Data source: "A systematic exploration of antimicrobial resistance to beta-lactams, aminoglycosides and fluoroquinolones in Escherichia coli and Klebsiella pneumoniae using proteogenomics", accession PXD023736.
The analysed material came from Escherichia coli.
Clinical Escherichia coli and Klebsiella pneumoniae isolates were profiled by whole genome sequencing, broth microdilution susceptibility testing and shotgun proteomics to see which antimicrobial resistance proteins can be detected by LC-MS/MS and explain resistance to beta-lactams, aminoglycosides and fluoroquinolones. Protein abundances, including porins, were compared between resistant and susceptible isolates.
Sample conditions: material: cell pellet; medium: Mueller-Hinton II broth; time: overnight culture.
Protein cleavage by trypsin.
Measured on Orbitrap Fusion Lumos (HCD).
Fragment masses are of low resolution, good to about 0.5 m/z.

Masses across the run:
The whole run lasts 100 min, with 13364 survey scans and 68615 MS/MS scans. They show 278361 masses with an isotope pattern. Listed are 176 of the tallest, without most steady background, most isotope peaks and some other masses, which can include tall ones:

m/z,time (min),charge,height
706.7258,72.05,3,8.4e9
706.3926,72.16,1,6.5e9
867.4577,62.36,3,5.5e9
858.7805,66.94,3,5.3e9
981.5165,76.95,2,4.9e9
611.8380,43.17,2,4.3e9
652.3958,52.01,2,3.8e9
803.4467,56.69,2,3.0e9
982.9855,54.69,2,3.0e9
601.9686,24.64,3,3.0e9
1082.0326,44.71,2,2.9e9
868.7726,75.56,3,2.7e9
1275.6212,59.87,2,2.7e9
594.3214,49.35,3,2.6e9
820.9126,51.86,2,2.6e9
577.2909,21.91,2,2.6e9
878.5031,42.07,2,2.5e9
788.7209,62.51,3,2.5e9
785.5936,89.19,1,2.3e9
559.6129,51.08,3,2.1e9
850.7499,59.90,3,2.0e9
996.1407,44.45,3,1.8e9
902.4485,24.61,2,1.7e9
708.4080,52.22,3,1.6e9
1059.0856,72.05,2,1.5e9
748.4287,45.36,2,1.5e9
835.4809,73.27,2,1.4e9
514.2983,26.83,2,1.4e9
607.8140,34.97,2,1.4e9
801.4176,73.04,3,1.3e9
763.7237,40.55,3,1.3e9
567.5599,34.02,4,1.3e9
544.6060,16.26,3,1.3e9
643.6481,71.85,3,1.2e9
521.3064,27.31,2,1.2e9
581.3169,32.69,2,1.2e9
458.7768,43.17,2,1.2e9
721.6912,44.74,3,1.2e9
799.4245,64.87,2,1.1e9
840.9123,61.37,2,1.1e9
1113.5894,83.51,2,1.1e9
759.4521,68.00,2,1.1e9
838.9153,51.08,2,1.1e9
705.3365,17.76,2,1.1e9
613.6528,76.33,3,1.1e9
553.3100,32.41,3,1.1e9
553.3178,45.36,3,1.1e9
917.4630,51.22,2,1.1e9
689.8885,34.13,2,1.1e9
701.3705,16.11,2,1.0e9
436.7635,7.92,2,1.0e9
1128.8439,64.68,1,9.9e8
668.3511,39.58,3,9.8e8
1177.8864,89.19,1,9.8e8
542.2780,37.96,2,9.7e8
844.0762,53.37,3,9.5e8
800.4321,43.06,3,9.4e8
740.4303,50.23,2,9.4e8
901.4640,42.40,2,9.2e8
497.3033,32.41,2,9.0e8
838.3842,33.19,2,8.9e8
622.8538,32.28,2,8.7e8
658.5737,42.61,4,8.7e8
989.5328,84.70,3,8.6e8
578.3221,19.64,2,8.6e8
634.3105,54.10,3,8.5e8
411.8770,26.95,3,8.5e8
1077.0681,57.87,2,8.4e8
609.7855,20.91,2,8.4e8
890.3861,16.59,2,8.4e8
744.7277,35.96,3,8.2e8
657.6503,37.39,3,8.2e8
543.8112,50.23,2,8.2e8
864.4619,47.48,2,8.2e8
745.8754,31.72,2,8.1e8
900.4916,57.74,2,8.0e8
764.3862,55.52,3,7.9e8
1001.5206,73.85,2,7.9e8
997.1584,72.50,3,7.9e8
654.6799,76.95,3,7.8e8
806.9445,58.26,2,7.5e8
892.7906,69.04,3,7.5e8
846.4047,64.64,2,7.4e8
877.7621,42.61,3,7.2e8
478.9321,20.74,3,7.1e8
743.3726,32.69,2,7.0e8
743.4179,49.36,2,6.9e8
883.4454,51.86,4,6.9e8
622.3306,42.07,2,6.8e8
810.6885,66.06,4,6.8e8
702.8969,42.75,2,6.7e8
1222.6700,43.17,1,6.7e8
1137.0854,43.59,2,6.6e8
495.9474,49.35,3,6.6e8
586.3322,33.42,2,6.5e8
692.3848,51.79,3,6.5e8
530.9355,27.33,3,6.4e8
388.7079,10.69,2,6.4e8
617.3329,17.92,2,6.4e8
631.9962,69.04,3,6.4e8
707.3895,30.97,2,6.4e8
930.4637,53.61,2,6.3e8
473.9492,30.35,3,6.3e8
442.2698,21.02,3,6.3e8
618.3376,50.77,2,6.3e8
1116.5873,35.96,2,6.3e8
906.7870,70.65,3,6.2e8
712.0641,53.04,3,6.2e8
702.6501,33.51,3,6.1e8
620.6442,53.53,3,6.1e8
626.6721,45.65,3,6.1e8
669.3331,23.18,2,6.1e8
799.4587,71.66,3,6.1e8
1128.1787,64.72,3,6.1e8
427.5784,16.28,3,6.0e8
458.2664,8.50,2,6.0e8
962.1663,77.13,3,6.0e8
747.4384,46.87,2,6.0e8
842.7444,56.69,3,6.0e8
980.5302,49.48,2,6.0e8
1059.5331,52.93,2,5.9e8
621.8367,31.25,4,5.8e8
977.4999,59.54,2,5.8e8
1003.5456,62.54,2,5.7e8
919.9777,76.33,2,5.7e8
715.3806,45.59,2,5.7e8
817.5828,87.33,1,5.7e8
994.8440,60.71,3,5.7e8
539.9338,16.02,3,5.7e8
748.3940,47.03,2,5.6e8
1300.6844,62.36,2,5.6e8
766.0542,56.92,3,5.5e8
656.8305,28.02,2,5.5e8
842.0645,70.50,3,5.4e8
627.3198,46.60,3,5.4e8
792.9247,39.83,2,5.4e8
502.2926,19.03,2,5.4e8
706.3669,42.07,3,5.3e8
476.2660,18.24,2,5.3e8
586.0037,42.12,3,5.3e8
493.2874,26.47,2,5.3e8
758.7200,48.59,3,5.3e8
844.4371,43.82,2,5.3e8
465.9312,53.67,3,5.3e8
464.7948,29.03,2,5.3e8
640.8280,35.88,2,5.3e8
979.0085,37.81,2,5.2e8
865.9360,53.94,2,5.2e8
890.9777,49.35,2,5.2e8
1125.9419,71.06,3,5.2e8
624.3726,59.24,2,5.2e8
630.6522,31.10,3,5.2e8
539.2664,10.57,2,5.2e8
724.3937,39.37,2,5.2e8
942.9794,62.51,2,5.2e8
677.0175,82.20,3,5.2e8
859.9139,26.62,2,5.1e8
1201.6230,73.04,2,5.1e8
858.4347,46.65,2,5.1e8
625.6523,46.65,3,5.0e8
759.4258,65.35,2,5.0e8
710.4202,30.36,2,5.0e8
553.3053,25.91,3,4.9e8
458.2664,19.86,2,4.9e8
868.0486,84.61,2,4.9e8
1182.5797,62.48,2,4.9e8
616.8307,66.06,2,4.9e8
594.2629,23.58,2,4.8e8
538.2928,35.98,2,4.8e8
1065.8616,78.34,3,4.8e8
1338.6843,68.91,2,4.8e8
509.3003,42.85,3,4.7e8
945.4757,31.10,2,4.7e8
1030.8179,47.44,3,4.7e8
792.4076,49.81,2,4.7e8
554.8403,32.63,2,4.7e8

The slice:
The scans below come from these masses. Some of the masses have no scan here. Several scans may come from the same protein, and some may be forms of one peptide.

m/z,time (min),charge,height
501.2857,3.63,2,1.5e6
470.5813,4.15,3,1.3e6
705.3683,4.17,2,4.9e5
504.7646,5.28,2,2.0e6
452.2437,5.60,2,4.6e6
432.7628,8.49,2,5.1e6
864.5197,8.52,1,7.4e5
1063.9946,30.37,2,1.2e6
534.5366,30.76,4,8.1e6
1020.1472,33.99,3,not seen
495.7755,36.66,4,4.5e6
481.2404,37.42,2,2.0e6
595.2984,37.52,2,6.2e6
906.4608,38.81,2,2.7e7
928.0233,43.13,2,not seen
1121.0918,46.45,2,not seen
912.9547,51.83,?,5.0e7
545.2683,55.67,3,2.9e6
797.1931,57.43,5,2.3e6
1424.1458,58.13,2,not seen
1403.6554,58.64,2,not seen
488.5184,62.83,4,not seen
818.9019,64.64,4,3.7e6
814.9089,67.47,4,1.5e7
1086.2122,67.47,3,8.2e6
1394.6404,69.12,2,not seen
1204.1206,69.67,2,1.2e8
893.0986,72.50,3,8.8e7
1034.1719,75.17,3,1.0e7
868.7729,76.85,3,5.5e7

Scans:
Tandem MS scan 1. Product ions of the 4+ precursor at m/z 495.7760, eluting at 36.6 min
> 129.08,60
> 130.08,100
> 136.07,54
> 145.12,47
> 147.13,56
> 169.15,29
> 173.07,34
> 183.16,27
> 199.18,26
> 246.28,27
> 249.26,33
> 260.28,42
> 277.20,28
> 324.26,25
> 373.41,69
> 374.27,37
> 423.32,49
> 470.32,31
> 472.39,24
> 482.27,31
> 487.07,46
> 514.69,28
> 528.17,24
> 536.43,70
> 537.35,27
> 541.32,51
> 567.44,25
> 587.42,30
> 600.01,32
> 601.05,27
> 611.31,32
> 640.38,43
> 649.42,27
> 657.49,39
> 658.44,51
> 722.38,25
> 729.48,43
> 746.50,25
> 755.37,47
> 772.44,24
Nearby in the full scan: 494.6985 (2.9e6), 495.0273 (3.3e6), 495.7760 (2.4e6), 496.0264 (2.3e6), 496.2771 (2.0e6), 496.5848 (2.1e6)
Candidate peptides:
* TRDPAVDKYSTPLLYLK 0.99
From: Serine acetyltransferase (cysE, P0A9D6)
Fragment annotation:
136.07,immonium Y
147.13,y1
260.28,y2
423.32,y3
470.32,b4
536.43,y4
537.35,y4 13C
541.32,b5
567.44,b10++
640.38,b6
649.42,y5
746.50,y6
755.37,b7

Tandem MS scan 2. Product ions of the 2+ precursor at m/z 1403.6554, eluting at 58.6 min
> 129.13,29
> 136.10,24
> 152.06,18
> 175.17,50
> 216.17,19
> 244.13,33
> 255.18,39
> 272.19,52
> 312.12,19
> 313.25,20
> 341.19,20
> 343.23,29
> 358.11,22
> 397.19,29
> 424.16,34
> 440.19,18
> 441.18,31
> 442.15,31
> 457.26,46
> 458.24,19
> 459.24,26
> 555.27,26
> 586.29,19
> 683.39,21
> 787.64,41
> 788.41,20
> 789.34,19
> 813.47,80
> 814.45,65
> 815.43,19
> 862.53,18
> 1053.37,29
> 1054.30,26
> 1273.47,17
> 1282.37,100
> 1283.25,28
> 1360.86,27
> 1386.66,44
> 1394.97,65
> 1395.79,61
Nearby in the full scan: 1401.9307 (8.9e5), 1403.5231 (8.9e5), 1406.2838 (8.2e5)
Candidate peptides:
* QDNTIEMASLESC(+57.02)IREDLNENAPR with an M+1 precursor 0.85
* none of these 0.15
From: Glutamine--tRNA ligase (glnS, P00962)
Fragment annotation:
175.17,y1
216.17,a2
244.13,b2
255.18,y2-NH3
272.19,y2
341.19,b3-NH3
343.23,y3
358.11,b3
440.19,y4-NH3
441.18,b4-H2O
457.26,y4
458.24,y4 13C
459.24,b4
555.27,b5-NH3
586.29,y5
683.39,y6-NH3 or b6-H2O
787.64,y13++
813.47,y7
1053.37,y18++ or b18++

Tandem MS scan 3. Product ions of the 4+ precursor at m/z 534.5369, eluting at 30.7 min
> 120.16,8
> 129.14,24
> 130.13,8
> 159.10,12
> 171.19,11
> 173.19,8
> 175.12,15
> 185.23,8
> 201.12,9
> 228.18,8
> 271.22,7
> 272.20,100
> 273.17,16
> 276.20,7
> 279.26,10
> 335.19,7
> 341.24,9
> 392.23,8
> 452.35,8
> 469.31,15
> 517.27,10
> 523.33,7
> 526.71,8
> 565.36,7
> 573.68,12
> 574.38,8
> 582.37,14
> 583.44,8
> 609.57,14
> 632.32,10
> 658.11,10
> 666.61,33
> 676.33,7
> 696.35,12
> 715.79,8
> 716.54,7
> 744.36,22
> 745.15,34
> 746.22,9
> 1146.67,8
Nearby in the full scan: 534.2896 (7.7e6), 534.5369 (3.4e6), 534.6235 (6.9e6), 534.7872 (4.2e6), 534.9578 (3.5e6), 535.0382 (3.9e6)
Candidate peptides:
* KLNLLVTDKHVEGWDDPR 0.99
From: Glutamine--tRNA ligase (glnS, P00962)
Fragment annotation:
159.10,immonium W
175.12,y1
272.20,y2
341.24,b6++
392.23,b7++
452.35,b4-NH3
469.31,b4
565.36,b5-NH3
582.37,b5
632.32,y16+++
696.35,b12++
745.15,y6
746.22,y6 13C

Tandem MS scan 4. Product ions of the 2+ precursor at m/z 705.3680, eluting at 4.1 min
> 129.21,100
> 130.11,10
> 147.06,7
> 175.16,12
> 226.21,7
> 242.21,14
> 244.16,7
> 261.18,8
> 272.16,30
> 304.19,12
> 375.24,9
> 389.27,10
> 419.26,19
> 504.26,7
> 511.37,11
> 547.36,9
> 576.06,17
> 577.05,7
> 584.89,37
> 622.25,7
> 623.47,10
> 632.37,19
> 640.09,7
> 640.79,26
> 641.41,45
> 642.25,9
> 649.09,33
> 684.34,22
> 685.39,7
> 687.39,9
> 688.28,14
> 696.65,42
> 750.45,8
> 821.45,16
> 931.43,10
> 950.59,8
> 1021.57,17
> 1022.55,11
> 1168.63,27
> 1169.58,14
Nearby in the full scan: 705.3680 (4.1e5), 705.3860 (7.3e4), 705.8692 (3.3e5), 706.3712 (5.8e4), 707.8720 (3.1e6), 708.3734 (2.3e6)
Candidate peptides:
* IKFAEHHQTGNK 0.99
From: Glutamine--tRNA ligase (glnS, P00962)
Fragment annotation:
129.21,y1-H2O
147.06,y1
242.21,b2
244.16,y2-NH3
261.18,y2
389.27,b3
419.26,y4
511.37,y9++
547.36,y5
584.89,y10++
632.37,b11++
640.09,y11-H2O++
649.09,y11++
684.34,y6
685.39,y6 13C
696.65,precursor-H2O++
821.45,y7
950.59,y8
1021.57,y9
1022.55,y9 13C
1168.63,y10
1169.58,y10 13C

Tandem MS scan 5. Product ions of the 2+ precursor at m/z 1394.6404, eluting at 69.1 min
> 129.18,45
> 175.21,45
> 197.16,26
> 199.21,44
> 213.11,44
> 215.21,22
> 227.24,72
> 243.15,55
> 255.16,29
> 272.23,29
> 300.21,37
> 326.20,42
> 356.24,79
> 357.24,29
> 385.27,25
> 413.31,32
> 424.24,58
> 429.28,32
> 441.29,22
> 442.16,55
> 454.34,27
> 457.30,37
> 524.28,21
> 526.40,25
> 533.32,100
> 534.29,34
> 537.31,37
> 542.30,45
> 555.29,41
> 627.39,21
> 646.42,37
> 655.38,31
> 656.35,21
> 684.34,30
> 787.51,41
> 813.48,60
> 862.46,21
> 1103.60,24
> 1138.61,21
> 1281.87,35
Candidate peptides:
* (-17.03)-QDNTIEMASLESC(+57.02)IREDLNENAPR 0.90
From: Glutamine--tRNA ligase (glnS, P00962)
Fragment annotation:
175.21,y1
199.21,a2
227.24,b2
255.16,y2-NH3
272.23,y2
326.20,y3-NH3
424.24,b4-H2O
442.16,b4
457.30,y4
537.31,b5-H2O
555.29,b5
684.34,b6
787.51,y13++
813.48,y7
1281.87,y22++

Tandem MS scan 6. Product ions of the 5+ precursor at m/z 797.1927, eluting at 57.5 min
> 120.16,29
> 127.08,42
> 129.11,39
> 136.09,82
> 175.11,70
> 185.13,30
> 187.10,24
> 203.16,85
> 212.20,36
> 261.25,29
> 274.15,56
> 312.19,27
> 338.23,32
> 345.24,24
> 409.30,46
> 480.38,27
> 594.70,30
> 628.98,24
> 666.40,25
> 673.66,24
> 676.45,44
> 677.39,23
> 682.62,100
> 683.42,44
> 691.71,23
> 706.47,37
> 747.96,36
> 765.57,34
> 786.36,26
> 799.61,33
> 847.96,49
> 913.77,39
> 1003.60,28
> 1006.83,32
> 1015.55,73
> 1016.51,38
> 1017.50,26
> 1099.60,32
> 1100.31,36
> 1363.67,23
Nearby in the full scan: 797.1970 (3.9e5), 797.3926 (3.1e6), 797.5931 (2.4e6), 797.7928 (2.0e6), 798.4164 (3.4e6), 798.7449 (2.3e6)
Candidate peptides:
* AMAVIDPVKLVIENYQGEGEMVTMPNHPNKPEMGSR 0.90
From: Glutamine--tRNA ligase (glnS, P00962)
Fragment annotation:
136.09,immonium Y
175.11,y1
185.13,b2-H2O
187.10,b4++
203.16,b2
274.15,b3
345.24,a4
676.45,y6
677.39,y6 13C
682.62,y12++
786.36,y7-H2O
847.96,y15++
1006.83,y18++
1015.55,y9
1016.51,y9 13C
1099.60,y20++
1363.67,y12

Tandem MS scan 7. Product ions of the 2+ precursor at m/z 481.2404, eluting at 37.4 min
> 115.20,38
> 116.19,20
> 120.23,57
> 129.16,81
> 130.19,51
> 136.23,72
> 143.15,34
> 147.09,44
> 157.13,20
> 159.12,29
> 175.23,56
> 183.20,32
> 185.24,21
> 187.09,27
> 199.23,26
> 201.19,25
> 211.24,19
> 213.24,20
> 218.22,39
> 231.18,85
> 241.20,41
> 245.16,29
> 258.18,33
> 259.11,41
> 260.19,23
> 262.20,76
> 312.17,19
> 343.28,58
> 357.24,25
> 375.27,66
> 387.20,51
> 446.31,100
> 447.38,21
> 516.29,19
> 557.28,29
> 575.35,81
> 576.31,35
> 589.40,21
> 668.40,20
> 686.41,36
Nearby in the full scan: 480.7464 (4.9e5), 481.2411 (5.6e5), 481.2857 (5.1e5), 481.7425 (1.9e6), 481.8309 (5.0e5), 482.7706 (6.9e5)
Candidate peptides:
* (-17.03)-QFQEALSR 0.99
From: Maltodextrin phosphorylase (malP, P00490)
Fragment annotation:
120.23,immonium F
157.13,y1-H2O
175.23,y1
231.18,a2
245.16,y2-NH3
259.11,b2
262.20,y2
357.24,y3-H2O
375.27,y3
387.20,b3
446.31,y4
447.38,y4 13C
516.29,b4
557.28,y5-H2O
575.35,y5
576.31,y5 13C

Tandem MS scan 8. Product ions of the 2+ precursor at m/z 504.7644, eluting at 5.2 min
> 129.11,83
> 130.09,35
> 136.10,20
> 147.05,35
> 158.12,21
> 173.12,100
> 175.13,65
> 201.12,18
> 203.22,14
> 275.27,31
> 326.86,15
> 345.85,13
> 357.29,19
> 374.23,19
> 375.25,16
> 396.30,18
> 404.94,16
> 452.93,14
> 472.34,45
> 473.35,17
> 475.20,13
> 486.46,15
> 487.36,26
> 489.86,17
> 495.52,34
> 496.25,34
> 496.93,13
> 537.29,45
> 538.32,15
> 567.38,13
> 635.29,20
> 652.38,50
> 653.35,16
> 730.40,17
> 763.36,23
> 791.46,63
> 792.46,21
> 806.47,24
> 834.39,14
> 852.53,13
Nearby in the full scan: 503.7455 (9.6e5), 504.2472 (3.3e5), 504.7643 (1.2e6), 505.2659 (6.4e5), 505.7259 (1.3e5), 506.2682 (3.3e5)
Candidate peptides:
* SIRDYQAR 0.99
From: Maltodextrin phosphorylase (malP, P00490)
Fragment annotation:
136.10,immonium Y
158.12,y1-NH3
173.12,a2
175.13,y1
201.12,b2
326.86,y5++
357.29,b3
374.23,y3
404.94,y6++
472.34,b4
473.35,b4 13C
495.52,precursor-H2O++
537.29,y4
538.32,y4 13C
635.29,b5
652.38,y5
653.35,y5 13C
763.36,b6
806.47,a7
834.39,b7

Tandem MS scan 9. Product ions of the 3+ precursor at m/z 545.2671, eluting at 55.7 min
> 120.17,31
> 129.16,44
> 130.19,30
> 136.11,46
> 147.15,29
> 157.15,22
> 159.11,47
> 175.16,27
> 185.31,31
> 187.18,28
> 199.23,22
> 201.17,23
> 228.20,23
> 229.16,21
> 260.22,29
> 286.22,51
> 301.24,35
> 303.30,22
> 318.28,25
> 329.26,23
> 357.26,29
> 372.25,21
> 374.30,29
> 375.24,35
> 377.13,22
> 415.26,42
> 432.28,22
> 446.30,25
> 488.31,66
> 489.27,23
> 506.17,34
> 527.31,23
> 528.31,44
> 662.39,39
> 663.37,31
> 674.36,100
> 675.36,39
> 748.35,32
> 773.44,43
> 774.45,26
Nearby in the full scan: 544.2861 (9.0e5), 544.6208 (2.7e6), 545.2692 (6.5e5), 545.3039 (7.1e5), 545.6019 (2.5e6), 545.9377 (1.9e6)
Candidate peptides:
* SC(+57.02)EELEIVWNNIK 0.99
From: Serine acetyltransferase (cysE, P0A9D6)
Fragment annotation:
129.16,y1-H2O
147.15,y1
159.11,immonium W
260.22,y2
357.26,y3-NH3
374.30,y3
377.13,b3
488.31,y4
489.27,y4 13C
506.17,b4
674.36,y5
675.36,y5 13C
748.35,b6
773.44,y6
774.45,y6 13C

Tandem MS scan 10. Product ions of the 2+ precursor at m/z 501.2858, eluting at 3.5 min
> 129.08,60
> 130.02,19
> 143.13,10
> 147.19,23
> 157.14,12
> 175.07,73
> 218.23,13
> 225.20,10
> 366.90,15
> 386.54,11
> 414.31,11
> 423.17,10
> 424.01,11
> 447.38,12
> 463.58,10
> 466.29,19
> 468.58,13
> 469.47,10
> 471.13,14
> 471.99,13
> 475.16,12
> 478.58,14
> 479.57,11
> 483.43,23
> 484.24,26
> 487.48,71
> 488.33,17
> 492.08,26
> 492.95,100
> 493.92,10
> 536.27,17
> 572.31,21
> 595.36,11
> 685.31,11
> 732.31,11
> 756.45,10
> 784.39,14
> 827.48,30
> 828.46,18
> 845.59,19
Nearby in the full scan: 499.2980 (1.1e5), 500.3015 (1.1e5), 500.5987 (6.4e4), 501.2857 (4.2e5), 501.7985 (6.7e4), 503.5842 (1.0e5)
Candidate peptides:
* RLHEYKR 0.50
* RIHEYKR 0.50
Leucine and isoleucine cannot be told apart here.
From: Maltodextrin phosphorylase (malP, P00490) (or a close relative)
Fragment annotation for the leading candidate:
129.08,a1
157.14,y1-H2O
175.07,y1
366.90,y5++
414.31,b6++ or y6-H2O++
466.29,y3
536.27,b4
595.36,y4
732.31,y5
827.48,b6
845.59,y6

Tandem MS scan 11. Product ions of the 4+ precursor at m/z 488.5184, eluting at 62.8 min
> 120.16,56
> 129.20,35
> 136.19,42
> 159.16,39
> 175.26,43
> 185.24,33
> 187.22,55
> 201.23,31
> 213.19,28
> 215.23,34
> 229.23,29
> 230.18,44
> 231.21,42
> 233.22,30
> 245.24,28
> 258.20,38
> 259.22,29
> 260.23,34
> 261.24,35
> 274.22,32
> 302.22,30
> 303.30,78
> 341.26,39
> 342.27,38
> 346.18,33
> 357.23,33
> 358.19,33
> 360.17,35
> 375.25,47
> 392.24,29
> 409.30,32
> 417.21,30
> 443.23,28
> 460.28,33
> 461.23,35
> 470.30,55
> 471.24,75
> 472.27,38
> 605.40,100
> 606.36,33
Candidate peptides:
* LYDWVLDNITIPVHPR 0.90
From: Glutamine--tRNA ligase (glnS, P00962)
Fragment annotation:
136.19,immonium Y
159.16,immonium W
175.26,y1
392.24,b3 or y3-NH3
409.30,y3
605.40,y5
606.36,y5 13C

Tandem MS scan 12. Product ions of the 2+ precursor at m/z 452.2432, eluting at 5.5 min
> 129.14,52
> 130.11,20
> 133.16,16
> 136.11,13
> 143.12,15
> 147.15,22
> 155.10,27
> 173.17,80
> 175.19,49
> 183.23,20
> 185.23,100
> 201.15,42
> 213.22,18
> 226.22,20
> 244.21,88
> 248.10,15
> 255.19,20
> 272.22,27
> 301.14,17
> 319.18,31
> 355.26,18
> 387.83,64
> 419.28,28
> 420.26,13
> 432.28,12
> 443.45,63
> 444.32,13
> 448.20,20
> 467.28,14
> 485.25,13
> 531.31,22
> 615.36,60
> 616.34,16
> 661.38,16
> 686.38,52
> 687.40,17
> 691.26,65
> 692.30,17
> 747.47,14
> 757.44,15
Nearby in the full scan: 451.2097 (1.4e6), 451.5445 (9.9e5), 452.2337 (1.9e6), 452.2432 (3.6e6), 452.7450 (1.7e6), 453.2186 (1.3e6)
Candidate peptides:
* EAAGRFPR 0.99
From: Bifunctional purine biosynthesis protein PurH (purH, Q8X611)
Fragment annotation:
173.17,a2
175.19,y1
201.15,b2
244.21,a3
255.19,y2-NH3 or b3-NH3
272.22,y2 or b3
387.83,y7++
419.28,y3
443.45,precursor-H2O++
467.28,b5-H2O
485.25,b5
615.36,b6-NH3 or y5-NH3
757.44,y7-NH3

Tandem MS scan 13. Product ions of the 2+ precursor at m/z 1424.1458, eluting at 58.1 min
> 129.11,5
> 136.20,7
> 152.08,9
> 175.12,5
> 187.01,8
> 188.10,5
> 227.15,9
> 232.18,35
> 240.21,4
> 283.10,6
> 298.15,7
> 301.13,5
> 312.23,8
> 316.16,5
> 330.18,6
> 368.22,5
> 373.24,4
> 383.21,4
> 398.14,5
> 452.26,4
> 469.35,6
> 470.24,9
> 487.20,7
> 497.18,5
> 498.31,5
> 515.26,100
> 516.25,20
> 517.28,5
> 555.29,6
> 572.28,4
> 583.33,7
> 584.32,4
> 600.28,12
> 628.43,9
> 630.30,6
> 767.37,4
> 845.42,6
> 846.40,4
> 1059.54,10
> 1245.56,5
Candidate peptides:
* DAEGNITTIFC(+57.02)TYDADTLSKDPADGR with an M+1 precursor 0.90
From: Glutamine--tRNA ligase (glnS, P00962)
Fragment annotation:
136.20,immonium Y
175.12,y1
187.01,b2
232.18,y2
298.15,b3-H2O
316.16,b3
330.18,y3-NH3
373.24,b4
470.24,b5-NH3
487.20,b5
497.18,y5-H2O
515.26,y5
516.25,y5 13C
572.28,a6
583.33,b6-NH3
600.28,b6
630.30,y6
845.42,y8
846.40,y8 13C
1059.54,y10
1245.56,y12

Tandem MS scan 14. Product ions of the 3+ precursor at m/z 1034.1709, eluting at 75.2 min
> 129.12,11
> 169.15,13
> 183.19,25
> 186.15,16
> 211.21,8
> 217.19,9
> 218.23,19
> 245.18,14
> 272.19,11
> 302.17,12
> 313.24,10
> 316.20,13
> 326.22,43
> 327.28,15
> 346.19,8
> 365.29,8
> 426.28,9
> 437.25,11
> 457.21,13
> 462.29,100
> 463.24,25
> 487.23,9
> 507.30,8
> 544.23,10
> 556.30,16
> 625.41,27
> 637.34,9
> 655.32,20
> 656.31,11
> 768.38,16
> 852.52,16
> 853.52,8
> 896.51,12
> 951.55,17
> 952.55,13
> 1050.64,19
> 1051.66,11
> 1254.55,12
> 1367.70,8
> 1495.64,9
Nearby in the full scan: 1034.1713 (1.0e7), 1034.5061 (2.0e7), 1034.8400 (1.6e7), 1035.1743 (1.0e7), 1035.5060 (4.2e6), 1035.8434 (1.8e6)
Candidate peptides:
* GQDDAIMEEHQIQPIDMVVVNLYPFAQ 0.99
From: Bifunctional purine biosynthesis protein PurH (purH, Q8X611)
Fragment annotation:
129.12,y1-H2O
169.15,b2-NH3
186.15,b2
218.23,y2
365.29,y3
462.29,y4
463.24,y4 13C
487.23,b5
625.41,y5
852.52,y7
951.55,y8
952.55,y8 13C
1050.64,y9
1051.66,y9 13C
1254.55,b11
1367.70,b12
1495.64,b13

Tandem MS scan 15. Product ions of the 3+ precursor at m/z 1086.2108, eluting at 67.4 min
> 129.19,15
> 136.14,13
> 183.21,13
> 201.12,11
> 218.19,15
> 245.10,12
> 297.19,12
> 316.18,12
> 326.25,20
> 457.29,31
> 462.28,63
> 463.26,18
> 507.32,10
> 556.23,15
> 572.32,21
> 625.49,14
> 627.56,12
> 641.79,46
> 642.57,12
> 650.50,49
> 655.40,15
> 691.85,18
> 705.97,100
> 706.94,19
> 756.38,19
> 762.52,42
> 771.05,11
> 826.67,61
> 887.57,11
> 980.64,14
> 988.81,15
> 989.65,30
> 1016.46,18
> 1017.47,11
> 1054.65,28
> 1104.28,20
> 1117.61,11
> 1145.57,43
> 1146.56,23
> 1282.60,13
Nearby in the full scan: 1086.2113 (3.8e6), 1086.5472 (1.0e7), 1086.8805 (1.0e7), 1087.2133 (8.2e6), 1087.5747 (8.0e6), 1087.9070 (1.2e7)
Against scan 14, this peptide measures about 156.12 Da heavier. The peaks in common include that scan's y2, y4 and y5.
Candidate peptides:
* RGQDDAIMEEHQIQPIDMVVVNLYPFAQ 0.90
From: Bifunctional purine biosynthesis protein PurH (purH, Q8X611)
Fragment annotation:
129.19,a1
136.14,immonium Y
201.12,y2-NH3
218.19,y2
457.29,b4
462.28,y4
463.26,y4 13C
572.32,b5
625.49,y5
641.79,b11++
705.97,b12++
756.38,b7
762.52,b13++
826.67,b14++
887.57,b8
1016.46,b9
1017.47,b9 13C
1054.65,b18++
1104.28,b19++
1145.57,b10
1146.56,b10 13C
1282.60,b11

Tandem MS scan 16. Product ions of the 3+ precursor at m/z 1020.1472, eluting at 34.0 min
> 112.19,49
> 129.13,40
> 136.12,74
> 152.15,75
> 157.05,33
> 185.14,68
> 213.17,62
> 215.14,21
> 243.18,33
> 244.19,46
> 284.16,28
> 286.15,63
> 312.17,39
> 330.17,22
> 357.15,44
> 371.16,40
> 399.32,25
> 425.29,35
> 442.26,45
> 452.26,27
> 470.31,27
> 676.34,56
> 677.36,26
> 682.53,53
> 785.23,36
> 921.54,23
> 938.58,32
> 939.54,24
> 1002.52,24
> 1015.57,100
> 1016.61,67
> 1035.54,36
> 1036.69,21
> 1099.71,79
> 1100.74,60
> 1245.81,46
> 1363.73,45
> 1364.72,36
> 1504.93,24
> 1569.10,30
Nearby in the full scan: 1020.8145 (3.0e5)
Candidate peptides:
* LVIENYQGEGEMVTMPNHPNKPEMGSR with an M+1 precursor 0.55
* none of these 0.45
From: Glutamine--tRNA ligase (glnS, P00962), if the peptide is right
Fragment annotation:
136.12,immonium Y
185.14,a2
213.17,b2
244.19,y2-H2O
676.34,y6
677.36,y6 13C
682.53,y12++ or b12++
1015.57,y9
1016.61,y9 13C
1099.71,y20++
1363.73,y12
1364.72,y12 13C

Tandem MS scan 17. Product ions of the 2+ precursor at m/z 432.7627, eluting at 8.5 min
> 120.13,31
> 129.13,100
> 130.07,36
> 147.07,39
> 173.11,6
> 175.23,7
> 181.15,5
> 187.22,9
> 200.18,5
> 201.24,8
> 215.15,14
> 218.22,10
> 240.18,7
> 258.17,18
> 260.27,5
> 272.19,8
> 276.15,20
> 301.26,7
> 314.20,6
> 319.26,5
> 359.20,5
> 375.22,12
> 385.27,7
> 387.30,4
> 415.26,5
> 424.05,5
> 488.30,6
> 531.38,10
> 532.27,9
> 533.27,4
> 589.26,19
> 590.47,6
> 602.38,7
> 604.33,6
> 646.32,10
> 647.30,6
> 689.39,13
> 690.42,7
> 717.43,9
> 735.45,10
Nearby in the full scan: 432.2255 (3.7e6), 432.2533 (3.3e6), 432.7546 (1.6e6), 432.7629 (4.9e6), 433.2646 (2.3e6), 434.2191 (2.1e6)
Candidate peptides:
* FKTLVEK 0.99
From: Maltodextrin phosphorylase (malP, P00490)
Fragment annotation:
129.13,y1-H2O
147.07,y1
258.17,b2-H2O or y2-H2O
276.15,y2 or b2
375.22,y3
488.30,y4
589.26,y5 or b5
717.43,y6

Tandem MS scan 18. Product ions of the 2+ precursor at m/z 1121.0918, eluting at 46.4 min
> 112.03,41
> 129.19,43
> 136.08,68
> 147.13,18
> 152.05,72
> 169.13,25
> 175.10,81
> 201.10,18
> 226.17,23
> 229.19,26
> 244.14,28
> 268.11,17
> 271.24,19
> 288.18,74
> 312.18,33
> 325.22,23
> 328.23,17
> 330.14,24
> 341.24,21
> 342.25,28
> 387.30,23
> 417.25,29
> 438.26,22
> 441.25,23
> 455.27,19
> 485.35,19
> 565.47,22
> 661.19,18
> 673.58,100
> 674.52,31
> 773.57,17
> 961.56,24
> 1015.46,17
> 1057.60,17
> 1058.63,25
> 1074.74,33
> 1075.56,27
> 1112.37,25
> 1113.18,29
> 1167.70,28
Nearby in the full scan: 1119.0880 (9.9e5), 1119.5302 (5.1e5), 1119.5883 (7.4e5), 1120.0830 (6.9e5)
Candidate peptides:
* VNGGLLVQDRDLGMVGAEELR 0.99
From: Bifunctional purine biosynthesis protein PurH (purH, Q8X611)
Fragment annotation:
175.10,y1
271.24,b3
288.18,y2
328.23,b4
417.25,y3
441.25,b5
673.58,y12++
773.57,y7
961.56,y9
1057.60,y10-NH3
1074.74,y10
1075.56,y10 13C
1112.37,precursor-H2O++
1167.70,b11

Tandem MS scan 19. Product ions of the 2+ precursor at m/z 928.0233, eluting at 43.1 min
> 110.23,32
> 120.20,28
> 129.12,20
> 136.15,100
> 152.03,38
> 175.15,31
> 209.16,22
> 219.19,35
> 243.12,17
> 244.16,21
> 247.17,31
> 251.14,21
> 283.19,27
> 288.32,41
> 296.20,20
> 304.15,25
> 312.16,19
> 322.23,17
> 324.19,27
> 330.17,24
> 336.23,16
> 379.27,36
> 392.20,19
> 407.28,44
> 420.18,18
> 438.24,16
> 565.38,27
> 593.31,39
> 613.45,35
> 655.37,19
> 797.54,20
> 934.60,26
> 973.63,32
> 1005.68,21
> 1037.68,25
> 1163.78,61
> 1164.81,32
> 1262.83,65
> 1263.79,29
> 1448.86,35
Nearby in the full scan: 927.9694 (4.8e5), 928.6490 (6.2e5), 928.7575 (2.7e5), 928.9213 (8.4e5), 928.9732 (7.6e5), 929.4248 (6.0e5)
Candidate peptides:
* GVIHWVSAAHALPVEIR 0.99
From: Glutamine--tRNA ligase (glnS, P00962)
Fragment annotation:
110.23,immonium H
129.12,a2
175.15,y1
288.32,y2
379.27,a4
407.28,b4
565.38,a5
593.31,b5
613.45,y5
797.54,y7
934.60,y8
1005.68,y9
1163.78,y11
1164.81,y11 13C
1262.83,y12
1263.79,y12 13C
1448.86,y13

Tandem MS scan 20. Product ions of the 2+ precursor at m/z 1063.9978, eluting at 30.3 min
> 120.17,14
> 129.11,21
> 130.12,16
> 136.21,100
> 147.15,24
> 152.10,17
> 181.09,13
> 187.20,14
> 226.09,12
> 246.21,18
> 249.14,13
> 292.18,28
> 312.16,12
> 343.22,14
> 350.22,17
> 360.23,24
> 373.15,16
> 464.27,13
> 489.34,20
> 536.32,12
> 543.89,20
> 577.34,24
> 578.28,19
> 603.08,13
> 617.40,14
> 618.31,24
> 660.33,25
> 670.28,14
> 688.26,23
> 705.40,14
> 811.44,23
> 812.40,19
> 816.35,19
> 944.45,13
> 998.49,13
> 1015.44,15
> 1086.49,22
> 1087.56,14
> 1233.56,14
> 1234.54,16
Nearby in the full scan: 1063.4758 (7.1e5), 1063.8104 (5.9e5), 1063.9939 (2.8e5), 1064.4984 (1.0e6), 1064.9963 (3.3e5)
Candidate peptides:
* YGENSHQQAAFYIEENVK 0.99
From: Bifunctional purine biosynthesis protein PurH (purH, Q8X611)
Fragment annotation:
120.17,immonium F
129.11,y1-H2O
147.15,y1
246.21,y2
343.22,y3-NH3
350.22,b3
360.23,y3
464.27,b4
489.34,y4
543.89,b10++
617.40,b11++
618.31,y5
660.33,a6
670.28,b6-H2O
688.26,b6
816.35,b7
944.45,b8
998.49,b9-NH3
1015.44,b9
1086.49,b10
1087.56,b10 13C
1233.56,b11

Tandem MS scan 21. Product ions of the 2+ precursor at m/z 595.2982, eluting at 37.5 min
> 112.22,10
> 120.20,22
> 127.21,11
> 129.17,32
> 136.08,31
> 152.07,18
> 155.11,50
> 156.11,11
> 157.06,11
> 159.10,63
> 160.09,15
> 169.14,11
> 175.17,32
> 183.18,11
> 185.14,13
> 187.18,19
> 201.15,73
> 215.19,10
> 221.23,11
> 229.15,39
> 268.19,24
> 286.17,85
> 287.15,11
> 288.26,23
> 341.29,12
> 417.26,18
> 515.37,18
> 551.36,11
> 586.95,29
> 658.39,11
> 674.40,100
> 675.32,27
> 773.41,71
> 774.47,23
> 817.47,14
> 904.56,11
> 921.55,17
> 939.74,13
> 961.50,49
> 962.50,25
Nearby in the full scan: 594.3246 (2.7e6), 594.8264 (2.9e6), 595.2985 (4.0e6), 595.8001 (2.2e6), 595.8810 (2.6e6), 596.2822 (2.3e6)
Against scan 18, the neutral mass is about 1051.59 Da lighter. The peaks in common include scan 18's y1, y2, y7 and y9.
Candidate peptides:
* DLGMVGAEELR 0.99
From: Bifunctional purine biosynthesis protein PurH (purH, Q8X611)
Fragment annotation:
175.17,y1
201.15,a2
229.15,b2
268.19,b3-H2O
286.17,b3
288.26,y2
417.26,b4 or y3
674.40,y6
675.32,y6 13C
773.41,y7
774.47,y7 13C
904.56,y8
961.50,y9
962.50,y9 13C

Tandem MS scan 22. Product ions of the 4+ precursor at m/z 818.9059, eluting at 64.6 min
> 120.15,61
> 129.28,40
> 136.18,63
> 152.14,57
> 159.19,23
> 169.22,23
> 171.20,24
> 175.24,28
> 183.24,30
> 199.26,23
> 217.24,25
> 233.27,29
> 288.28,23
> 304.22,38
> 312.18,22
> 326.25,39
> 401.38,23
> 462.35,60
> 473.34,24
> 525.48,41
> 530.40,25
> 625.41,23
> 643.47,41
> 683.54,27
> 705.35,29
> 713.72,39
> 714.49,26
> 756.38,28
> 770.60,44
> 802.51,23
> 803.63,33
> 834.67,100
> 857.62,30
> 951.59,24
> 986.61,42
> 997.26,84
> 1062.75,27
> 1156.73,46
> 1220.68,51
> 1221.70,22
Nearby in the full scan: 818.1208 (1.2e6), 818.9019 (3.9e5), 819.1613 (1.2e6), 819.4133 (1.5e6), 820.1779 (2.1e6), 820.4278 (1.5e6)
Against scan 15, the neutral mass is about 15.98 Da heavier. The peaks in common include that scan's b7, y4 and y5. Moved by the same mass, divided by the ion's charge: that scan's b13++ to 770.60, b14++ to 834.67, b18++ to 1062.75.
Candidate peptides:
* RGQDDAIM(+15.99)EEHQIQPIDMVVVNLYPFAQ 0.90
From: Bifunctional purine biosynthesis protein PurH (purH, Q8X611)
Fragment annotation:
120.15,immonium F
129.28,a1
136.18,immonium Y
462.35,y4
625.41,y5
643.47,b6
756.38,b7
770.60,b13++
834.67,b14++
951.59,y8
997.26,b17++
1062.75,b18++

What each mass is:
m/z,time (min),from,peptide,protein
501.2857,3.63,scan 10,RLHEYKR (I or L uncertain),malP (or a close relative)
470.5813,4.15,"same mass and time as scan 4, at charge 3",IKFAEHHQTGNK,glnS
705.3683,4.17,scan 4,IKFAEHHQTGNK,glnS
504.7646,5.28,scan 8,SIRDYQAR,malP
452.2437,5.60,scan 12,EAAGRFPR,purH
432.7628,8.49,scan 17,FKTLVEK,malP
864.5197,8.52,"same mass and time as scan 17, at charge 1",FKTLVEK,malP
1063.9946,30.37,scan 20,YGENSHQQAAFYIEENVK,purH
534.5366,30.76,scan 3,KLNLLVTDKHVEGWDDPR,glnS
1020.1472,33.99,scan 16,LVIENYQGEGEMVTMPNHPNKPEMGSR with an M+1 precursor (uncertain),"glnS, if the peptide is right"
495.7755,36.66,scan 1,TRDPAVDKYSTPLLYLK,cysE
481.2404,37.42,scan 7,(-17.03)-QFQEALSR,malP
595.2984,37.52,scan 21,DLGMVGAEELR,purH
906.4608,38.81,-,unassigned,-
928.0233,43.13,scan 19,GVIHWVSAAHALPVEIR,glnS
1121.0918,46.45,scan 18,VNGGLLVQDRDLGMVGAEELR,purH
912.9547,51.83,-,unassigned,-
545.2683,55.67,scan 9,SC(+57.02)EELEIVWNNIK,cysE
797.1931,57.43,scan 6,AMAVIDPVKLVIENYQGEGEMVTMPNHPNKPEMGSR,glnS
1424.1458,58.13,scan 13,DAEGNITTIFC(+57.02)TYDADTLSKDPADGR with an M+1 precursor,glnS
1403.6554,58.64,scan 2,QDNTIEMASLESC(+57.02)IREDLNENAPR with an M+1 precursor,glnS
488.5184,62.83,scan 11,LYDWVLDNITIPVHPR,glnS
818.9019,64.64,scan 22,RGQDDAIM(+15.99)EEHQIQPIDMVVVNLYPFAQ,purH
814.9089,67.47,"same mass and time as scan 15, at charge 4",RGQDDAIMEEHQIQPIDMVVVNLYPFAQ,purH
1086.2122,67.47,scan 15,RGQDDAIMEEHQIQPIDMVVVNLYPFAQ,purH
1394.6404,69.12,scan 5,(-17.03)-QDNTIEMASLESC(+57.02)IREDLNENAPR,glnS
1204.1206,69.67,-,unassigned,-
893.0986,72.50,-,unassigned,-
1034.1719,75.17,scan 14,GQDDAIMEEHQIQPIDMVVVNLYPFAQ,purH
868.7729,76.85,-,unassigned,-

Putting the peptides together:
- Scans 1 and 9: 2 peptides of Serine acetyltransferase (cysE, P0A9D6). These scans cover residues 2-14 and 90-106 of its 273 residues.
- Scans 2, 3, 4, 5, 6, 11, 13 and 19: 7 peptides of Glutamine--tRNA ligase (glnS, P00962). These scans cover residues 194-205, 240-255, 273-290, 319-378, 426-451 and 455-471 of its 554 residues. Scan 16 may belong here too.
- Scans 7, 8, 10 and 17: 4 peptides of Maltodextrin phosphorylase (malP, P00490). These scans cover residues 10-17, 379-385, 535-541 and 784-791 of its 797 residues. 1 of the peptides could also come from a close relative.
- Scans 12, 14, 15, 18, 20, 21 and 22: 6 peptides of Bifunctional purine biosynthesis protein PurH (purH, Q8X611). These scans cover residues 83-110, 207-214, 228-245 and 382-402 of its 529 residues.